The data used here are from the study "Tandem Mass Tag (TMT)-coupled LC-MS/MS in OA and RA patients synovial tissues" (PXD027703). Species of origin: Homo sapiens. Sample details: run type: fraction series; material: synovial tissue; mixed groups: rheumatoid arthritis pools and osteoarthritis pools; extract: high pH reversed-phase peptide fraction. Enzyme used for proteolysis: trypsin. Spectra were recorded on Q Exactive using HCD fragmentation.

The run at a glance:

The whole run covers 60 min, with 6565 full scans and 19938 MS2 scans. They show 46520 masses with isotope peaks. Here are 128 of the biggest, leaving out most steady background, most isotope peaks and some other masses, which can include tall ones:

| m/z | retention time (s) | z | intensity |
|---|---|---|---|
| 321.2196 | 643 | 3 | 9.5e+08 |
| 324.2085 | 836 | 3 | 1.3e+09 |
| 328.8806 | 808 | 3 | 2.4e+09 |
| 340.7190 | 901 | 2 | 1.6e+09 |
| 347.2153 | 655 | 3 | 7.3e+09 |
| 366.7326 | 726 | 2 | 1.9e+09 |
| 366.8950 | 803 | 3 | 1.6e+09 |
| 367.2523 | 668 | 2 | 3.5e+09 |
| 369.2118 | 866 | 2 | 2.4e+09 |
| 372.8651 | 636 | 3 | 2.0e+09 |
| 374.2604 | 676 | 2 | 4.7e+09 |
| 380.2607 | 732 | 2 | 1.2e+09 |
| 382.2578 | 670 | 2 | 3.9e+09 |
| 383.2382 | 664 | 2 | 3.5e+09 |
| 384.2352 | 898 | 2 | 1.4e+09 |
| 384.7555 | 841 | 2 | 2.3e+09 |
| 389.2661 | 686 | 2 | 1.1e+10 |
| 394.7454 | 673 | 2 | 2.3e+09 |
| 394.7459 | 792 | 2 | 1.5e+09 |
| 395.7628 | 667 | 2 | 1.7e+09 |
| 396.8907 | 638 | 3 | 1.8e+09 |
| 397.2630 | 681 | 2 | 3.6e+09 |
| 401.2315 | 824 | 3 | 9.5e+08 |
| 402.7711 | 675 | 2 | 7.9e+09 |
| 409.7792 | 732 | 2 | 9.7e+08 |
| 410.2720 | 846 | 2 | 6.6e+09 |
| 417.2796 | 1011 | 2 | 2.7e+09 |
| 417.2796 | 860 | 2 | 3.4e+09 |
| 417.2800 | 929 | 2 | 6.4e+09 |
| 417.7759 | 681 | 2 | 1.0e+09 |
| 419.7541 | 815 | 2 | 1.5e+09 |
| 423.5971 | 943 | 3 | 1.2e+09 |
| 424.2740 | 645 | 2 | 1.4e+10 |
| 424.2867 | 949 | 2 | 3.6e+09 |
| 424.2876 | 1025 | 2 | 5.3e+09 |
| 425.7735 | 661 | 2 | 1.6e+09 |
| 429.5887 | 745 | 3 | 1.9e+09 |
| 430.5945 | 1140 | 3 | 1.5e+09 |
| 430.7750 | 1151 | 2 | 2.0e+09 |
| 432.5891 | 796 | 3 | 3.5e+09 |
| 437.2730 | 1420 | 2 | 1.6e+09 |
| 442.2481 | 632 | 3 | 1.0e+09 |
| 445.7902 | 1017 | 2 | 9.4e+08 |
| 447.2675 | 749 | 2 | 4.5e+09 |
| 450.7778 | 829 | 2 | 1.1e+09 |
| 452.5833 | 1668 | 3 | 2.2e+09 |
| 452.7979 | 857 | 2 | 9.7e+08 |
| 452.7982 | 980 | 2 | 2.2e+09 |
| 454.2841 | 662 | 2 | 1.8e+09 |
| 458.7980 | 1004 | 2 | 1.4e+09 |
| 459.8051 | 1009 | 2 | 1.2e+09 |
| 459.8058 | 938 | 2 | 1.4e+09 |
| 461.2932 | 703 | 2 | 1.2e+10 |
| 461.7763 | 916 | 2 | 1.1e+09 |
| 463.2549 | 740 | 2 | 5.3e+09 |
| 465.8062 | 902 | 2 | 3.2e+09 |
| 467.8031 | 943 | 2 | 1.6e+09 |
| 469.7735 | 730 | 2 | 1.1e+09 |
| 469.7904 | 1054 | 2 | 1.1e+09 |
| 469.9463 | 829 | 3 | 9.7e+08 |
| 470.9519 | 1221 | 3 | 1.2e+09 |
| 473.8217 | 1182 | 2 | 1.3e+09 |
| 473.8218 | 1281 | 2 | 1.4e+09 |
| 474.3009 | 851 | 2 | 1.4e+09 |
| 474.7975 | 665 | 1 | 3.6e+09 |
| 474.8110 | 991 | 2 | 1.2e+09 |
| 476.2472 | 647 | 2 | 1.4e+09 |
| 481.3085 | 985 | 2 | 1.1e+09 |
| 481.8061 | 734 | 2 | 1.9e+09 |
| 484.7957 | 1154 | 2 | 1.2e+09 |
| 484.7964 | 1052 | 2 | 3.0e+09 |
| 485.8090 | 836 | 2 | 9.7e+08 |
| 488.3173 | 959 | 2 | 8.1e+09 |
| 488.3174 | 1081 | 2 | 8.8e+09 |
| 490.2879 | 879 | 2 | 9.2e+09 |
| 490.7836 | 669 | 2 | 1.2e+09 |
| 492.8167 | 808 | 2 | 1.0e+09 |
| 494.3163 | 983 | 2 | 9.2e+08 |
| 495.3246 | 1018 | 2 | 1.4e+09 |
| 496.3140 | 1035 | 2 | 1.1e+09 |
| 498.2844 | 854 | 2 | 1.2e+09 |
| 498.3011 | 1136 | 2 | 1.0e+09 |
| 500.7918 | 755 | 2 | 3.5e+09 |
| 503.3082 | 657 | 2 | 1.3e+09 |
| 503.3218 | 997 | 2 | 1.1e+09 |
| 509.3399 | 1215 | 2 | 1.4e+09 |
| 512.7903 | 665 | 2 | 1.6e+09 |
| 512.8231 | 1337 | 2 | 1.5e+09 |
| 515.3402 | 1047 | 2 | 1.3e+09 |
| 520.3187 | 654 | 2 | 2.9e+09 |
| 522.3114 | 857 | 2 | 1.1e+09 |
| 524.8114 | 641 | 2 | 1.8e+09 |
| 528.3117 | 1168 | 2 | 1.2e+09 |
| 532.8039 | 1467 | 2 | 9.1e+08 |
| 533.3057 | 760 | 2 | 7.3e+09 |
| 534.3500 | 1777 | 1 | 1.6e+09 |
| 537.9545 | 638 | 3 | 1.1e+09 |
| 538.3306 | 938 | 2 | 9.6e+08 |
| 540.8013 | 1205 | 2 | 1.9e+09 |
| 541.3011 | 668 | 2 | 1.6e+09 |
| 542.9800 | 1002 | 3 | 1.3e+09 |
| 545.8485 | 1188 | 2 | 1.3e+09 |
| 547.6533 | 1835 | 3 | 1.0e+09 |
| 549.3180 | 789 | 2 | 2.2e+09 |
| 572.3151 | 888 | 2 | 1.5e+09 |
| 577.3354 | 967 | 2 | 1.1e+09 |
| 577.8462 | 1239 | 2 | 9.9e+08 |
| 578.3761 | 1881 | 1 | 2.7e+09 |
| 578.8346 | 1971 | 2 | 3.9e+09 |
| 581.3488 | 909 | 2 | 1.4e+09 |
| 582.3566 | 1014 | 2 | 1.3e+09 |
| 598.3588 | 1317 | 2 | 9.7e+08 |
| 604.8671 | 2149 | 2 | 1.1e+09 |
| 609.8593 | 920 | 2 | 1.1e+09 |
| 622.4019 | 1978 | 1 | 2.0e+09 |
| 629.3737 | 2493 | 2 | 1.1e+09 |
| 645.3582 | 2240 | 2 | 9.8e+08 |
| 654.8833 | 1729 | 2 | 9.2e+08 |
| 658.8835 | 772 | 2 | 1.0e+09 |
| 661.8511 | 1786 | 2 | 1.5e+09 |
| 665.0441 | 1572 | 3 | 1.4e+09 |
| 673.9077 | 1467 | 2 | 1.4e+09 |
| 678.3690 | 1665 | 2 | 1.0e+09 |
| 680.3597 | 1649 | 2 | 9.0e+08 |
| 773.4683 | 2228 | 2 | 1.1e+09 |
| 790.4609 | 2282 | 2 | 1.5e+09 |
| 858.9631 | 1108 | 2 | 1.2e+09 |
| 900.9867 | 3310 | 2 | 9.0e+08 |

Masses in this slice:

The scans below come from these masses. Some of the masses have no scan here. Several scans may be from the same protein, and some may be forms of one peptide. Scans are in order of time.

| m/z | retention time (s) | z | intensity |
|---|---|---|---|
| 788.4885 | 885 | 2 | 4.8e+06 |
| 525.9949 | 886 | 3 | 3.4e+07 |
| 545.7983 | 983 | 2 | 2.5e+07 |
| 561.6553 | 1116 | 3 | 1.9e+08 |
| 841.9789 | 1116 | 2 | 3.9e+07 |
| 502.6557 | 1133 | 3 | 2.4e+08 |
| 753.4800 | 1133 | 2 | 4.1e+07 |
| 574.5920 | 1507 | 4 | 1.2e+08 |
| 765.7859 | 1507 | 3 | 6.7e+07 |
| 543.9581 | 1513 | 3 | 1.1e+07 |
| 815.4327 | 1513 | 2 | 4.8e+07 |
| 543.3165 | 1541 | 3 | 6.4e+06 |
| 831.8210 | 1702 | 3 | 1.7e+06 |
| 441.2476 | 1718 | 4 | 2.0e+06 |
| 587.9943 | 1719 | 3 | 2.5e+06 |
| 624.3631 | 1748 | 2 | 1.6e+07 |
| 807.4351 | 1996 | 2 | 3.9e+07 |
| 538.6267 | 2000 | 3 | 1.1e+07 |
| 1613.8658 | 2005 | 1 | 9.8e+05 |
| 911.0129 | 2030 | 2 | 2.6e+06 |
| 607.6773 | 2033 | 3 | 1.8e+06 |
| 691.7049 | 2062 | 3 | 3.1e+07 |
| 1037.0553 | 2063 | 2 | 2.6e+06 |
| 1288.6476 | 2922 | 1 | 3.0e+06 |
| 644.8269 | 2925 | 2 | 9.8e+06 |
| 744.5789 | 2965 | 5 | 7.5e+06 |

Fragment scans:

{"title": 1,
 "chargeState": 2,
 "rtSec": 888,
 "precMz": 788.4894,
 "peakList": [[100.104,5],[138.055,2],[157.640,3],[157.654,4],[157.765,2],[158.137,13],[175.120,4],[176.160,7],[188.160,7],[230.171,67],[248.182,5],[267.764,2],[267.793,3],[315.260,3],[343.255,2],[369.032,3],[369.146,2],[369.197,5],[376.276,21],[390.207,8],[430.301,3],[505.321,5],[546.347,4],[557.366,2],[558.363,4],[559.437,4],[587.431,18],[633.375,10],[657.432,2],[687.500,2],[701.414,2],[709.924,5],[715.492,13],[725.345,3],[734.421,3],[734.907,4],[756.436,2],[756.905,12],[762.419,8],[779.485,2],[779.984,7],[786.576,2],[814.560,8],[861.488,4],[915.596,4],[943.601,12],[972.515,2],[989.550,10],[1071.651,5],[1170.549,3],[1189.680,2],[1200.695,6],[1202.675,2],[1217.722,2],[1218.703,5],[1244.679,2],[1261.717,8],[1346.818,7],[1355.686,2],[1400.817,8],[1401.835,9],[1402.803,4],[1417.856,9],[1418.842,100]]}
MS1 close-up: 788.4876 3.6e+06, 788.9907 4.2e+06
What each peak is: y1 +K[TMT6plex] (376.276), y2 +E (505.321), y3 +Q (633.375), y4 +E (762.419), y5 +V (861.488), y6 +Q (989.550), b1 +[TMT6plex]-K[TMT6plex] (587.431), b2 +Q (715.492), b3 +V (814.560), b4 +E (943.601), b5 +Q (1071.651), b6 +E (1200.695), y6-NH3 (972.515), a1 (559.437), a2 (687.500), a3 (786.576), prec-H2O++ (779.485), prec-NH3++ (779.984), tag ion (230.171)
Likeliest peptide: [TMT6plex]-K[TMT6plex]QVEQEK[TMT6plex]
Confidence: 99%
Other possibilities: none
From: Myosin-1 (MYH1, P12882) (or a close relative)

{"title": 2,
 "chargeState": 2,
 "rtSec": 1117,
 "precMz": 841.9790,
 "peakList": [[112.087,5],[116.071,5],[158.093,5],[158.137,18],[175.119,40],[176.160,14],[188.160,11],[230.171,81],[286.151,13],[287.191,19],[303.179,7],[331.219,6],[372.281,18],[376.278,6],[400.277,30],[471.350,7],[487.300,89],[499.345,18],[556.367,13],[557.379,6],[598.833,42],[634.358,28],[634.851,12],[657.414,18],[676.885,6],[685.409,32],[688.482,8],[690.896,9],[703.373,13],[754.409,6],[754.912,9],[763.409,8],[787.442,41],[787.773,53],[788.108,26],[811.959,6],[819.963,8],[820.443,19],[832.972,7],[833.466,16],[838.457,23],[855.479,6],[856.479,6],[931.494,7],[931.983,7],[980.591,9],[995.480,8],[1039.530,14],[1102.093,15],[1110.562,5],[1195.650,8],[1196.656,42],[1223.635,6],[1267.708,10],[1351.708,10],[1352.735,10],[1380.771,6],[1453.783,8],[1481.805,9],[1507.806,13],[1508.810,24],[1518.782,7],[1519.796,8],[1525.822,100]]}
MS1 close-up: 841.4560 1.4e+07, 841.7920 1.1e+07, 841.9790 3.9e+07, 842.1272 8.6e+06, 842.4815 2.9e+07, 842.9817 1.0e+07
What each peak is: y1 +R (175.119), y2 +Q (303.179), y4 +AI (487.300), y6 +TD (703.373), y8 +YE (995.480), y9 +K[TMT6plex] (1352.735), y9++ (676.885), b1 +[TMT6plex]-T (331.219), b2 +K[TMT6plex] (688.482), b4 +YE (980.591), b6 +TD (1196.656), b6++ (598.833), b7 +A (1267.708), b7++ (634.358), b8 +I (1380.771), b8++ (690.896), b9 +Q (1508.810), b9++ (754.912), y1-NH3 (158.093), y2-NH3 (286.151), prec-H2O++ (832.972), prec-NH3++ (833.466), imm. R-NH3 (112.087), tag ion (230.171)
Likeliest peptide: [TMT6plex]-TK[TMT6plex]YETDAIQR
Confidence: 99%
Other possibilities: none
From: Myosin-1 (MYH1, P12882) (or a close relative)

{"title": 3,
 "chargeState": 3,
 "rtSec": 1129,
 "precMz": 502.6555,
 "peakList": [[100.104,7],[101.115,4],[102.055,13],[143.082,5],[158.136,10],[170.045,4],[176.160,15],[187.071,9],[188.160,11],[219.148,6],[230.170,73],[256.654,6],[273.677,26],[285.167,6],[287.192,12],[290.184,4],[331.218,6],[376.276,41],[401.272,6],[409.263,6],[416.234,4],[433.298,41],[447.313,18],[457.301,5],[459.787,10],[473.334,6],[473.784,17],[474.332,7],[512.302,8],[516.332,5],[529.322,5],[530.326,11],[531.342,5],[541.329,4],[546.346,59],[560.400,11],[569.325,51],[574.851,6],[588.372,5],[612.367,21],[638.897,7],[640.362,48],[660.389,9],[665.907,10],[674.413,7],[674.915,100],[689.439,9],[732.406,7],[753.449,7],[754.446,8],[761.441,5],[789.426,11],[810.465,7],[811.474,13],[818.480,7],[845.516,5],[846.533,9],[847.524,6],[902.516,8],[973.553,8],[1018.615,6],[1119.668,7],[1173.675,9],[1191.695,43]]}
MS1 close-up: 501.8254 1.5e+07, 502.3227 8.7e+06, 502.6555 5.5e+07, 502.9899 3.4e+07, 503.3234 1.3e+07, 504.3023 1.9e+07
What each peak is: y1 +K[TMT6plex] (376.276), y2 +A (447.313), y3 +L (560.400), y4 +E (689.439), y5 +E (818.480), y6++ +K[TMT6plex] (588.372), b1 +[TMT6plex]-T (331.218), b3++ +K[TMT6plex]E (409.263), b4++ +E (473.784), b5++ +L (530.326), imm. E (102.055), tag ion (230.170)
Likeliest peptide: [TMT6plex]-TK[TMT6plex]EELAK[TMT6plex]
Confidence: 90%
Other possibilities: none
From: Myosin-1 (MYH1, P12882) (or a close relative)

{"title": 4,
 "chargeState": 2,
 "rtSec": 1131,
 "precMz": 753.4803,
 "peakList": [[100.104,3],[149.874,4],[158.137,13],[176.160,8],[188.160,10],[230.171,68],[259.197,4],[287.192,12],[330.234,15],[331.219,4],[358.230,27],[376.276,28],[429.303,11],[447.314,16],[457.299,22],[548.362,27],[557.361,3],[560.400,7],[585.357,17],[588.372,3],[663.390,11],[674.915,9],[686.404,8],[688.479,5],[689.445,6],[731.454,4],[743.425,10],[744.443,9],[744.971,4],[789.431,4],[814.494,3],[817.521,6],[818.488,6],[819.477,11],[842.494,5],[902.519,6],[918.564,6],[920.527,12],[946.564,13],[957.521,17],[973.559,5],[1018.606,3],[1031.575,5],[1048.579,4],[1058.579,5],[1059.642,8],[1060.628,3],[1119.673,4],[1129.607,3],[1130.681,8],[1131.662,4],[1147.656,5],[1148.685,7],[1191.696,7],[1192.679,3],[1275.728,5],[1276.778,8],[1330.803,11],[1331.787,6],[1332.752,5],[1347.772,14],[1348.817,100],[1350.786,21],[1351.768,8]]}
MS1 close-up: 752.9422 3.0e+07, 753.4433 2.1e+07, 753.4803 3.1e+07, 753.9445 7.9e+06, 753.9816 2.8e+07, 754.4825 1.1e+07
The same neutral mass as scan 3, in a different charge state and at about the same time. Shared peaks include scan 3's b1, y1, y2, y3, y4, y5 and y6++.
What each peak is: y1 +K[TMT6plex] (376.276), y2 +A (447.314), y3 +L (560.400), y4 +E (689.445), y5 +E (818.488), y6++ +K[TMT6plex] (588.372), b1 +[TMT6plex]-T (331.219), b2 +K[TMT6plex] (688.479), b3 +E (817.521), b4 +E (946.564), b5 +L (1059.642), b6 +A (1130.681), y2-H2O (429.303), a4 (918.564), prec-NH3++ (744.971), tag ion (230.171)
Likeliest peptide: [TMT6plex]-TK[TMT6plex]EELAK[TMT6plex]
Confidence: 99%
Other possibilities: none
From: Myosin-1 (MYH1, P12882) (or a close relative)

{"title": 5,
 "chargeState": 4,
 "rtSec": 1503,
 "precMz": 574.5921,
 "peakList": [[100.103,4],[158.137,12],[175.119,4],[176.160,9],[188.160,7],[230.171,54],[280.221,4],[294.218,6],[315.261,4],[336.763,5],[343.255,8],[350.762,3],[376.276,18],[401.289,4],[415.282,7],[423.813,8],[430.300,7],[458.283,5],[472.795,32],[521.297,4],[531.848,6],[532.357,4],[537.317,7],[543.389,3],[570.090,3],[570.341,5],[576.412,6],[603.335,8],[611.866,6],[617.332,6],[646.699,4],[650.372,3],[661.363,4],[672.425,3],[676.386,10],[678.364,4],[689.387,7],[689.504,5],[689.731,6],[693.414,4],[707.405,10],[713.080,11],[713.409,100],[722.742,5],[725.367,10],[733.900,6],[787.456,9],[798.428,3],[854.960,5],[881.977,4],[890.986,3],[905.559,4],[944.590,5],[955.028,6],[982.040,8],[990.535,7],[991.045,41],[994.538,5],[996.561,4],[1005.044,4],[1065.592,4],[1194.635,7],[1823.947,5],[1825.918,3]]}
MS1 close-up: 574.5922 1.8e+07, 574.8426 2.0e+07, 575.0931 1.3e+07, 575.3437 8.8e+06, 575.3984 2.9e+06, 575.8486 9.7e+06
What each peak is: y1 +K[TMT6plex] (376.276), y3++ +LK[TMT6plex] (423.813), y5++ +SE (531.848), y6++ +C[Carbamidomethyl] (611.866), y7++ +E (676.386), y8++ +D (733.900), y9++ +E (798.428), y10++ +L (854.960), b1++ +[TMT6plex]-K[TMT6plex] (294.218), b2++ +L (350.762), b3++ +E (415.282), b4 +D (944.590), b4++ (472.795), b5++ +E (537.317), b6++ +C[Carbamidomethyl] (617.332), b8++ +SE (725.367), prec-H2O++++ (570.090), prec-NH3++++ (570.341), tag ion (230.171)
Likeliest peptide: [TMT6plex]-K[TMT6plex]LEDEC[Carbamidomethyl]SELK[TMT6plex]K[TMT6plex]
Confidence: 99%
Other possibilities: none
From: Myosin-1 (MYH1, P12882) (or a close relative)

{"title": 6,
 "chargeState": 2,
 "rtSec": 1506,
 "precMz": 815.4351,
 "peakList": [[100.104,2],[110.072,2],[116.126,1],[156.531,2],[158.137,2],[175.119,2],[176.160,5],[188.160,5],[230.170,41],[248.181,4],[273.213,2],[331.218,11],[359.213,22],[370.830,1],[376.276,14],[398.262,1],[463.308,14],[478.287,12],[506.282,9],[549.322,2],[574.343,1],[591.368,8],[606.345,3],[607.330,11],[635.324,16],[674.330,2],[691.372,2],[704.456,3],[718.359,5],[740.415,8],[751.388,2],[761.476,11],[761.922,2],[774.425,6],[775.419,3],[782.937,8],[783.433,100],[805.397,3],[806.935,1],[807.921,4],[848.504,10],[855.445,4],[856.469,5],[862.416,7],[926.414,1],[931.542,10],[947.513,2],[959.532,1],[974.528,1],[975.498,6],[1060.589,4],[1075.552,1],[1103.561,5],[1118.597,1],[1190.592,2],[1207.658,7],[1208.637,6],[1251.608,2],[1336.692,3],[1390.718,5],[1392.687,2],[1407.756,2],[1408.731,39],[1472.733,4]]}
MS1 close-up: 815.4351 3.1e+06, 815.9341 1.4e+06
What each peak is: y1 +K[TMT6plex] (376.276), y2 +S (463.308), y3 +Q (591.368), y4 +L (704.456), y5 +G (761.476), y6 +S (848.504), b1 +[TMT6plex]-E (359.213), b2 +F (506.282), b3 +E (635.324), b6 +M[Oxidation]SG (926.414), y3-NH3 (574.343), y7-CH4SO (931.542), y8-CH4SO (1060.589), y9-CH4SO (1207.658), b4-CH4SO (718.359), b5-CH4SO (805.397), b6-CH4SO (862.416), b7-CH4SO (975.498), b8-CH4SO (1103.561), b9-CH4SO (1190.592), a1 (331.218), a2 (478.287), a3 (607.330), prec-CH4SO++ (783.433), tag ion (230.170)
Likeliest peptide: [TMT6plex]-EFEM[Oxidation]SGLQSK[TMT6plex]
Confidence: 99%
Other possibilities: none
From: Myosin-1 (MYH1, P12882)

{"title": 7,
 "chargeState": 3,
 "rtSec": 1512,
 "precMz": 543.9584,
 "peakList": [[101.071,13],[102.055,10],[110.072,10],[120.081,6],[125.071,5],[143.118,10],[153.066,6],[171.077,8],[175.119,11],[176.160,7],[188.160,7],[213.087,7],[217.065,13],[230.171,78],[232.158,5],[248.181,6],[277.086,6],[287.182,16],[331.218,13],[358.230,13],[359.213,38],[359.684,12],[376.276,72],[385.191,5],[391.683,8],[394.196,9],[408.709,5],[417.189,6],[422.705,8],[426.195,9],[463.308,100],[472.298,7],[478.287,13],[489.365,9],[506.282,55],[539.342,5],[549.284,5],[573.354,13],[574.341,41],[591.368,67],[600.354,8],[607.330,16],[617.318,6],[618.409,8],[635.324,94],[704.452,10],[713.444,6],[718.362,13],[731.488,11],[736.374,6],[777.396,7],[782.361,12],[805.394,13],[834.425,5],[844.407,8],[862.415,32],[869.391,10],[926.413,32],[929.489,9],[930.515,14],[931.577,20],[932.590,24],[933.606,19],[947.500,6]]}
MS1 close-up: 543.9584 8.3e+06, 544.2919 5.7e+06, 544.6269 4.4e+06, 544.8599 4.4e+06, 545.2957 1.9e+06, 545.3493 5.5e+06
Same neutral mass as scan 6, at another charge and at about the same time. The peaks in common include scan 6's b1, b2, b3, b6, y1, y2, y3 and y4.
What each peak is: y1 +K[TMT6plex] (376.276), y2 +S (463.308), y2++ (232.158), y3 +Q (591.368), y4 +L (704.452), b1 +[TMT6plex]-E (359.213), b2 +F (506.282), b3 +E (635.324), b4 +M[Oxidation] (782.361), b5 +S (869.391), b6 +G (926.413), y3-H2O (573.354), y3-NH3 (574.341), y3-H2O++ (287.182), b3-H2O (617.318), b4-CH4SO (718.362), b5-CH4SO (805.394), b6-CH4SO (862.415), a1 (331.218), a2 (478.287), a3 (607.330), int EM[Oxidation] (277.086), imm. Q (101.071), imm. E (102.055), imm. F (120.081), tag ion (230.171)
Likeliest peptide: [TMT6plex]-EFEM[Oxidation]SGLQSK[TMT6plex]
Confidence: 99%
Other possibilities: none
From: Myosin-1 (MYH1, P12882)

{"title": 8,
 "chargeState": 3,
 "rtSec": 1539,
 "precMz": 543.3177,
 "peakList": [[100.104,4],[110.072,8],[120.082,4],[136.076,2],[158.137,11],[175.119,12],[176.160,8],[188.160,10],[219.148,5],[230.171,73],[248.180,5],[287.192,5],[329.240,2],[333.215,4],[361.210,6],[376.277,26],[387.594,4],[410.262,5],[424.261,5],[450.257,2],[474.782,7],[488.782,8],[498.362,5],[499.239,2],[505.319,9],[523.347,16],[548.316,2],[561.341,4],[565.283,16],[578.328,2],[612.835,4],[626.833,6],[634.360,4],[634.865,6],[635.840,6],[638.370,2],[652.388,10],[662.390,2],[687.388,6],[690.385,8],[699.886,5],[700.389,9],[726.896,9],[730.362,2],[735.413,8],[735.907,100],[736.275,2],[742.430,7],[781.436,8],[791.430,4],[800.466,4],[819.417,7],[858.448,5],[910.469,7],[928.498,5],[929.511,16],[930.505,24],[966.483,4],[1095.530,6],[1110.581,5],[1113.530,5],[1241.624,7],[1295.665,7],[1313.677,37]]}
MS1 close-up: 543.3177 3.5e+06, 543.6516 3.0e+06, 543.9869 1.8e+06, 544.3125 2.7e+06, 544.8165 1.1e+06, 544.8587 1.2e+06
What each peak is: y1 +K[TMT6plex] (376.277), y2 +E (505.319), y3 +F (652.388), y4 +E (781.436), y5 +E (910.469), y6++ +K[TMT6plex] (634.360), b1 +[TMT6plex]-M (361.210), b3++ +K[TMT6plex]E (424.261), b4++ +E (488.782), b6++ +FE (626.833), a1 (333.215), imm. F (120.082), tag ion (230.171), y6++ iso1 (634.865)
Likeliest peptide: [TMT6plex]-MK[TMT6plex]EEFEK[TMT6plex]
Confidence: 99%
Other possibilities: none
From: Myosin-1 (MYH1, P12882) (or a close relative)

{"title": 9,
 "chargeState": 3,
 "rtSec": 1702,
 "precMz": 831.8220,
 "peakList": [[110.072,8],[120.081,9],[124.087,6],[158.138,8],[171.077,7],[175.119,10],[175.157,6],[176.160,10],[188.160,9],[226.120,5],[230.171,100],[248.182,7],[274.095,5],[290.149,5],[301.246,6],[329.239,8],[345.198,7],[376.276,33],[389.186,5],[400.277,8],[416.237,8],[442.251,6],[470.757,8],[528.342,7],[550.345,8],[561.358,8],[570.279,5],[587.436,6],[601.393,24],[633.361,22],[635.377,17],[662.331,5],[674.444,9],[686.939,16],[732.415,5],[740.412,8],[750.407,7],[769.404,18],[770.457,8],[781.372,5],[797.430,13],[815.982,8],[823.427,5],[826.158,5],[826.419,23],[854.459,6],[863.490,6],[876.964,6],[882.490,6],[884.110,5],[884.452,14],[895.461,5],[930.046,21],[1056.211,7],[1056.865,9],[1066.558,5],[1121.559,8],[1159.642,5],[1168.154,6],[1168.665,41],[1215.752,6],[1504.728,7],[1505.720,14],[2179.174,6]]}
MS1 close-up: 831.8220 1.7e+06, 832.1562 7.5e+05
What each peak is: y1 +K[TMT6plex] (376.276), y3 +QM (635.377), y4 +D (750.407), y5 +I (863.490), y7 +EE (1121.559), y9++ +K[TMT6plex]D (797.430), b1 +[TMT6plex]-K[TMT6plex] (587.436), b6++ (686.939), b8++ +EE (815.982), b10++ +ID (930.046), prec-NH3+++ (826.158), tag ion (230.171)
Likeliest peptide: [TMT6plex]-K[TMT6plex]IAEK[TMT6plex]DEEIDQMK[TMT6plex]
Confidence: 99%
Other possibilities: none
From: Myosin-1 (MYH1, P12882)

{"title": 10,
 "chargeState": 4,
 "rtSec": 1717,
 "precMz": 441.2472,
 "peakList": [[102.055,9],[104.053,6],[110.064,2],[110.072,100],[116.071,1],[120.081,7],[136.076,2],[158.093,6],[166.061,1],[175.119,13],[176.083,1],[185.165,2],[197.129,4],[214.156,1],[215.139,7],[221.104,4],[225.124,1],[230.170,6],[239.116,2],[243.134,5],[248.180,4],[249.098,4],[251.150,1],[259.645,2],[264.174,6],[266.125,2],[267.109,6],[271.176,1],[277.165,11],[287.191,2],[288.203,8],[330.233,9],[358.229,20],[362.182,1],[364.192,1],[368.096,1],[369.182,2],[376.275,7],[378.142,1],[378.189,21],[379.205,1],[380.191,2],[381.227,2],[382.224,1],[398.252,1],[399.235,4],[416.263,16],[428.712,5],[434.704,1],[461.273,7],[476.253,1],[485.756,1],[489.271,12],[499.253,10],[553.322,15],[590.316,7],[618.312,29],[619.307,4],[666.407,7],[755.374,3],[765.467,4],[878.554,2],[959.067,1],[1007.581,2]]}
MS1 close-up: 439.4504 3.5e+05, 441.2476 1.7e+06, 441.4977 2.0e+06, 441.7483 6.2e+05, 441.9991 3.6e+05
What each peak is: y1 +R (175.119), y2 +L (288.203), y3 +Q (416.263), y4 +H (553.322), y4++ (277.165), y5 +L (666.407), y6 +V (765.467), y7 +L (878.554), y9+++ +HE (382.224), b1 +[TMT6plex]-G (287.191), b2 +A (358.229), b3 +M (489.271), b4 +E (618.312), b5 +H (755.374), b5++ (378.189), b7++ +EL (499.253), y1-NH3 (158.093), y2-NH3 (271.176), y3-H2O (398.252), y3-NH3 (399.235), b5-H2O++ (369.182), a2 (330.233), a3 (461.273), a4 (590.316), int EL-CO (215.139), int EL-H2O (225.124), int EH-CO (239.116), int EL (243.134), int EH-H2O (249.098), int LH (251.150), int HQ (266.125), int EH (267.109), int HEL-H2O (362.182), int HEL (380.191), imm. E (102.055), imm. M (104.053), imm. H (110.072), tag ion (230.170)
Likeliest peptide: [TMT6plex]-GAMEHELVLHQLR
Confidence: 99%
Other possibilities: none
From: Myosin-1 (MYH1, P12882) (or a close relative)

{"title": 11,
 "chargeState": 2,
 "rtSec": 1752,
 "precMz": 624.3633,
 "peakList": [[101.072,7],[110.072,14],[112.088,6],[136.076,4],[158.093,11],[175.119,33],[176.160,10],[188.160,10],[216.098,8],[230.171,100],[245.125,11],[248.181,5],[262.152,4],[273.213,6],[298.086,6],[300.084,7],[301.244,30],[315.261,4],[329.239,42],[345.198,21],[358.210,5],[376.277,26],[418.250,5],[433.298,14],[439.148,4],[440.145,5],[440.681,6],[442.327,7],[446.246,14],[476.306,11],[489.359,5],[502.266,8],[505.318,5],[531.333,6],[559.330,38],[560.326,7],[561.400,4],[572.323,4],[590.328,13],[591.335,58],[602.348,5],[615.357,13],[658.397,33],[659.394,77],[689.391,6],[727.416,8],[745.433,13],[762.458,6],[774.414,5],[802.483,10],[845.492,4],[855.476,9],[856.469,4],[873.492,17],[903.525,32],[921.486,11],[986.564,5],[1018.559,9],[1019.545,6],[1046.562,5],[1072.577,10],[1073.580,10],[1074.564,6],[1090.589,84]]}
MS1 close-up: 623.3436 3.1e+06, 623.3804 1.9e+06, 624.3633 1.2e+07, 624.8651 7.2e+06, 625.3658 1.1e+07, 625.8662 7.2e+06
What each peak is: y1 +R (175.119), y2 +S (262.152), y5 +SQL (590.328), y6 +V (689.391), y7 +L (802.483), y8 +T (903.525), b1 +[TMT6plex]-D (345.198), b2 +T (446.246), b3 +L (559.330), b4 +V (658.397), b5 +S (745.433), b6 +Q (873.492), b7 +L (986.564), y1-NH3 (158.093), y2-NH3 (245.125), y3-NH3 (358.210), y5-H2O (572.323), b5-H2O (727.416), b6-H2O (855.476), b6-NH3 (856.469), a2 (418.250), a3 (531.333), a6 (845.492), prec-H2O++ (615.357), imm. Q (101.072), imm. R-NH3 (112.088), tag ion (230.171)
Likeliest peptide: [TMT6plex]-DTLVSQLSR
Confidence: 99%
Other possibilities: none
From: Myosin-1 (MYH1, P12882)

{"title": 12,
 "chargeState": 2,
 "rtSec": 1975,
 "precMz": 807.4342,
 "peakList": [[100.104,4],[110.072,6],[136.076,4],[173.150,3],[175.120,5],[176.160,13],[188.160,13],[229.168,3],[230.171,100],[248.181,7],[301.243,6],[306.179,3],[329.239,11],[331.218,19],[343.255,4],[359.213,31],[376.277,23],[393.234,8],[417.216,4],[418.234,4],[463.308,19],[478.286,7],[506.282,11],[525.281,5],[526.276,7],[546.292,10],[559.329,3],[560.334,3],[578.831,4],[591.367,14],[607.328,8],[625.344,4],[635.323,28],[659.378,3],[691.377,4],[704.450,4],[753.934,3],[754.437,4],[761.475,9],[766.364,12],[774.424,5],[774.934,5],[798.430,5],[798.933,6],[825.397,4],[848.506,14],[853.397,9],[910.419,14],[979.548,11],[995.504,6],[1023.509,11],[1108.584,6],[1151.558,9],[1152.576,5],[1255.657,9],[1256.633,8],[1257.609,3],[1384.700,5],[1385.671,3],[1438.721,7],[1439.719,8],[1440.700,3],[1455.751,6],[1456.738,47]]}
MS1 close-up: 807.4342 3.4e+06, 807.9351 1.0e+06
Against scan 7, this peptide measures about 16.00 Da lighter. Shared peaks include that scan's b1, b2, b3, y1, y2, y3 and y4. Shifted by that mass: that scan's b4 to 766.364, b5 to 853.397, b6 to 910.419.
What each peak is: y1 +K[TMT6plex] (376.277), y2 +S (463.308), y3 +Q (591.367), y4 +L (704.450), y5 +G (761.475), y6 +S (848.506), y7 +M (979.548), y8 +E (1108.584), y9 +F (1255.657), b1 +[TMT6plex]-E (359.213), b2 +F (506.282), b3 +E (635.323), b4 +M (766.364), b5 +S (853.397), b6 +G (910.419), b7 +L (1023.509), b8 +Q (1151.558), a1 (331.218), a2 (478.286), a3 (607.328), a5 (825.397), a7 (995.504), prec-H2O++ (798.430), tag ion (230.171), prec-H2O++ iso1 (798.933)
Likeliest peptide: [TMT6plex]-EFEMSGLQSK[TMT6plex]
Confidence: 99%
Other possibilities: none
From: Myosin-1 (MYH1, P12882)

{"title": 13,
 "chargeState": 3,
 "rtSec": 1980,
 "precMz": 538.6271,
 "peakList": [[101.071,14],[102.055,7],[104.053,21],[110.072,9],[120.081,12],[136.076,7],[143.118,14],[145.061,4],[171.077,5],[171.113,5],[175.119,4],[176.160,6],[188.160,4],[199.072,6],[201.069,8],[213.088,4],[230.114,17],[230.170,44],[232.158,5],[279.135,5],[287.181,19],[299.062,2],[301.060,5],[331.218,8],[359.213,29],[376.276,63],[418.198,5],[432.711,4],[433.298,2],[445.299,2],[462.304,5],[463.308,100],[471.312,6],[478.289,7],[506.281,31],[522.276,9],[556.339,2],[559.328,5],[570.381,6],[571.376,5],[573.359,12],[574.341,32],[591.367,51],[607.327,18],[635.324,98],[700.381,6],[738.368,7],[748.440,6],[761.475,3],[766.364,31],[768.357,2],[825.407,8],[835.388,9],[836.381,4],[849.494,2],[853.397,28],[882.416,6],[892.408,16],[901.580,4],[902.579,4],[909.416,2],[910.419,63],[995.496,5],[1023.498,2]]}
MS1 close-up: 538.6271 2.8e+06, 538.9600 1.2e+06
Same neutral mass as scan 12, at another charge and at about the same time. Recurring here: scan 12's b4, b5, b6, b7, y1, y2, y3 and y5.
What each peak is: y1 +K[TMT6plex] (376.276), y2 +S (463.308), y2++ (232.158), y3 +Q (591.367), y5 +GL (761.475), b1 +[TMT6plex]-E (359.213), b2 +F (506.281), b3 +E (635.324), b4 +M (766.364), b5 +S (853.397), b6 +G (910.419), b7 +L (1023.498), y2-H2O (445.299), y3-H2O (573.359), y3-NH3 (574.341), y3-H2O++ (287.181), b5-H2O (835.388), b6-H2O (892.408), a1 (331.218), a2 (478.289), a3 (607.327), a4 (738.368), a5 (825.407), int GL-CO (143.118), int SG (145.061), int GL (171.113), imm. Q (101.071), imm. E (102.055), imm. M (104.053), imm. F (120.081), tag ion (230.170)
Likeliest peptide: [TMT6plex]-EFEMSGLQSK[TMT6plex]
Confidence: 99%
Other possibilities: none
From: Myosin-1 (MYH1, P12882)

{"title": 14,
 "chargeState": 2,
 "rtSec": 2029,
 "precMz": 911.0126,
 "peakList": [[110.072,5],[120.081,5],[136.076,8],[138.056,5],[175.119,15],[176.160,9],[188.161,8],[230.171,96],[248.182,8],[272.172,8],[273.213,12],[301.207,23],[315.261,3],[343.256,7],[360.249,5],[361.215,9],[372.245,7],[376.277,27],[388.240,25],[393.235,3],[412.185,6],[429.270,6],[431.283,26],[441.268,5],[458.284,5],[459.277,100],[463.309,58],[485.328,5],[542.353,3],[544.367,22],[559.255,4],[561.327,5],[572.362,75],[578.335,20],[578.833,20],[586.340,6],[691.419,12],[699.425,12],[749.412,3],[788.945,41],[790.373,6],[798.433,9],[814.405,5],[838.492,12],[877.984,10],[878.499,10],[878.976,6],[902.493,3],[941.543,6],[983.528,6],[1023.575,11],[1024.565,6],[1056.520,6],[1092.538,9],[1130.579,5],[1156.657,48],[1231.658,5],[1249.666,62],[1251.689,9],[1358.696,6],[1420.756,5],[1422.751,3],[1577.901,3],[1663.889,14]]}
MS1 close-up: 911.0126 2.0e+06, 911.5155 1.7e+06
What each peak is: y1 +K[TMT6plex] (376.277), y2 +S (463.309), y3 +D (578.335), y4 +I (691.419), y5 +F (838.492), y7 +GQ (1023.575), y9 +PE (1249.666), b1 +[TMT6plex]-A (301.207), b2 +S (388.240), b3 +A (459.277), b4 +I (572.362), b8 (983.528), y9-H2O (1231.658), b3-H2O (441.268), a1 (273.213), a2 (360.249), a3 (431.283), a4 (544.367), prec-NH3++ (902.493), int PEGQ (412.185), int PEGQF (559.255), imm. F (120.081), tag ion (230.171)
Likeliest peptide: [TMT6plex]-ASAIPEGQFIDSK[TMT6plex]
Confidence: 99%
Other possibilities: none
From: Myosin-1 (MYH1, P12882) (or a close relative)

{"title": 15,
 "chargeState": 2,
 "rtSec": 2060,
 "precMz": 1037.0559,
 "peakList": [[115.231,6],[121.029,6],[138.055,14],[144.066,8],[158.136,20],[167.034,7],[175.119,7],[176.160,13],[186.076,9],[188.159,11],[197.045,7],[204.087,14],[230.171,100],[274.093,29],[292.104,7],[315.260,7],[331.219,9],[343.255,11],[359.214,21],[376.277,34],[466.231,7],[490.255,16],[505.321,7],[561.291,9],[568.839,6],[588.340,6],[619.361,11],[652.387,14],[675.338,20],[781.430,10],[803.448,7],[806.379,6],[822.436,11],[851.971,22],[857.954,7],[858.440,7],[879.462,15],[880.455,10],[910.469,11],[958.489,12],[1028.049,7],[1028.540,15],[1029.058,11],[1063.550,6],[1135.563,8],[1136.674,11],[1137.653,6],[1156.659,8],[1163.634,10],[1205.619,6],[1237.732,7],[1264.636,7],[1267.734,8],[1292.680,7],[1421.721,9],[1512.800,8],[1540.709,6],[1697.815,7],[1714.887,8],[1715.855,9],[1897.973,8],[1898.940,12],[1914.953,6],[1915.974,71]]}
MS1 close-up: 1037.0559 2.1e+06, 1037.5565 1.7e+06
Relative to scan 8, the neutral mass is about 445.17 Da heavier. Recurring here: scan 8's y1, y2, y3, y4 and y5. Moved by the same mass: scan 8's b1 to 806.379 (b5 here).
What each peak is: y1 +K[TMT6plex] (376.277), y2 +E (505.321), y3 +F (652.387), y4 +E (781.430), y5 +E (910.469), y6 +K[TMT6plex] (1267.734), y8 +NM (1512.800), y10 +MA (1714.887), y10++ (857.954), b1 +[TMT6plex]-E (359.214), b2 +M (490.255), b3 +A (561.291), b4 +N (675.338), b5 +M (806.379), b6 +K[TMT6plex] (1163.634), b7 +E (1292.680), b8 +E (1421.721), b10 +FE (1697.815), a1 (331.219), prec-H2O++ (1028.049), prec-NH3++ (1028.540), tag ion (230.171)
Likeliest peptide: [TMT6plex]-EMANMK[TMT6plex]EEFEK[TMT6plex]
Confidence: 99%
Other possibilities: none
From: Myosin-1 (MYH1, P12882) (or a close relative)

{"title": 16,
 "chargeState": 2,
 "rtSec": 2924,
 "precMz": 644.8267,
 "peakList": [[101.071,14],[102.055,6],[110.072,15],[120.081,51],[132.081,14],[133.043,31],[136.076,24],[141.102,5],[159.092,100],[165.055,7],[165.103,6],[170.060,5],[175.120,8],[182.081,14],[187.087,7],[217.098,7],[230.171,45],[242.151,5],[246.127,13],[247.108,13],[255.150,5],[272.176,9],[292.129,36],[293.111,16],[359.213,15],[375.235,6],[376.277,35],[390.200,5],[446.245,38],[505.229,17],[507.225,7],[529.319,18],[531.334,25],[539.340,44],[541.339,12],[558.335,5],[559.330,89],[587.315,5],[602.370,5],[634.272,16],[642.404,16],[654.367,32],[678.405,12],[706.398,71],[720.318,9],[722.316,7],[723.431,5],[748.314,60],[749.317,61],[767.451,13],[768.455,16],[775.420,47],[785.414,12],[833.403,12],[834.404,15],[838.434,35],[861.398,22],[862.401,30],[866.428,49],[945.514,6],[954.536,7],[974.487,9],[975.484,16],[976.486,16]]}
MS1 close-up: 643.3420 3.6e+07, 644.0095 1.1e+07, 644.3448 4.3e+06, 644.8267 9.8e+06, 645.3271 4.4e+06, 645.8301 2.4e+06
What each peak is: y1 +Y (182.081), b1 +[TMT6plex]-E (359.213), b2 +S (446.245), b3 +I (559.330), b4 +F (706.398), b5 +C[Carbamidomethyl] (866.428), y2-H2O (292.129), y2-NH3 (293.111), a3 (531.334), a4 (678.405), a5 (838.434), imm. Q (101.071), imm. E (102.055), imm. F (120.081), imm. C(cam) (133.043), imm. Y (136.076), tag ion (230.171)
Likeliest peptide: [TMT6plex]-ESIFC[Carbamidomethyl]IQY
Confidence: 98%
Other possibilities: none
From: Myosin-1 (MYH1, P12882) (or a close relative)

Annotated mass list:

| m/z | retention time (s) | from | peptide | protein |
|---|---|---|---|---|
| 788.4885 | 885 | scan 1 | [TMT6plex]-K[TMT6plex]QVEQEK[TMT6plex] | MYH1 (or a close relative) |
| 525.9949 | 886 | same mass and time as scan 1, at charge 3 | [TMT6plex]-K[TMT6plex]QVEQEK[TMT6plex] | MYH1 (or a close relative) |
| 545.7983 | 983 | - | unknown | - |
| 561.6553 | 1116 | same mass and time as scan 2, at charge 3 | [TMT6plex]-TK[TMT6plex]YETDAIQR | MYH1 (or a close relative) |
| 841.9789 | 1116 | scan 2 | [TMT6plex]-TK[TMT6plex]YETDAIQR | MYH1 (or a close relative) |
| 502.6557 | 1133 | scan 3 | [TMT6plex]-TK[TMT6plex]EELAK[TMT6plex] | MYH1 (or a close relative) |
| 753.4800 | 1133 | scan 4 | [TMT6plex]-TK[TMT6plex]EELAK[TMT6plex] | MYH1 (or a close relative) |
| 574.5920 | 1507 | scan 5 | [TMT6plex]-K[TMT6plex]LEDEC[Carbamidomethyl]SELK[TMT6plex]K[TMT6plex] | MYH1 (or a close relative) |
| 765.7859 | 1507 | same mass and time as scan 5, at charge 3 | [TMT6plex]-K[TMT6plex]LEDEC[Carbamidomethyl]SELK[TMT6plex]K[TMT6plex] | MYH1 (or a close relative) |
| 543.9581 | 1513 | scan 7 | [TMT6plex]-EFEM[Oxidation]SGLQSK[TMT6plex] | MYH1 |
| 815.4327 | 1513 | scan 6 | [TMT6plex]-EFEM[Oxidation]SGLQSK[TMT6plex] | MYH1 |
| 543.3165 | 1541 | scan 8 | [TMT6plex]-MK[TMT6plex]EEFEK[TMT6plex] | MYH1 (or a close relative) |
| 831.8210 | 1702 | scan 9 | [TMT6plex]-K[TMT6plex]IAEK[TMT6plex]DEEIDQMK[TMT6plex] | MYH1 |
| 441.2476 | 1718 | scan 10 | [TMT6plex]-GAMEHELVLHQLR | MYH1 (or a close relative) |
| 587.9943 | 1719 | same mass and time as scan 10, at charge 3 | [TMT6plex]-GAMEHELVLHQLR | MYH1 (or a close relative) |
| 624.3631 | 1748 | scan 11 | [TMT6plex]-DTLVSQLSR | MYH1 |
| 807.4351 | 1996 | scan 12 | [TMT6plex]-EFEMSGLQSK[TMT6plex] | MYH1 |
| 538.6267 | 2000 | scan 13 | [TMT6plex]-EFEMSGLQSK[TMT6plex] | MYH1 |
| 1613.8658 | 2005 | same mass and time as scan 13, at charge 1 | [TMT6plex]-EFEMSGLQSK[TMT6plex] | MYH1 |
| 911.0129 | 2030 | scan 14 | [TMT6plex]-ASAIPEGQFIDSK[TMT6plex] | MYH1 (or a close relative) |
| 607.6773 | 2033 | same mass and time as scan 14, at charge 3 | [TMT6plex]-ASAIPEGQFIDSK[TMT6plex] | MYH1 (or a close relative) |
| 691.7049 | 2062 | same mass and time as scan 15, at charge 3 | [TMT6plex]-EMANMK[TMT6plex]EEFEK[TMT6plex] | MYH1 (or a close relative) |
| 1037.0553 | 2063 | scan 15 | [TMT6plex]-EMANMK[TMT6plex]EEFEK[TMT6plex] | MYH1 (or a close relative) |
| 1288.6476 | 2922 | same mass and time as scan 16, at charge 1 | [TMT6plex]-ESIFC[Carbamidomethyl]IQY | MYH1 (or a close relative) |
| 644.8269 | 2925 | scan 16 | [TMT6plex]-ESIFC[Carbamidomethyl]IQY | MYH1 (or a close relative) |
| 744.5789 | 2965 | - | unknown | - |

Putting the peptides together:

- Scans 1, 2, 3, 4, 5, 6, 7, 8, 9, 10, 11, 12, 13, 14, 15 and 16: 12 peptides of Myosin-1 (MYH1, P12882). These scans cover residues 686-698, 731-743, 813-820, 852-869, 946-956, 1088-1097, 1299-1307, 1377-1386, 1535-1541 and 1579-1591 of its 1939 residues. 9 of the peptides could also come from a close relative.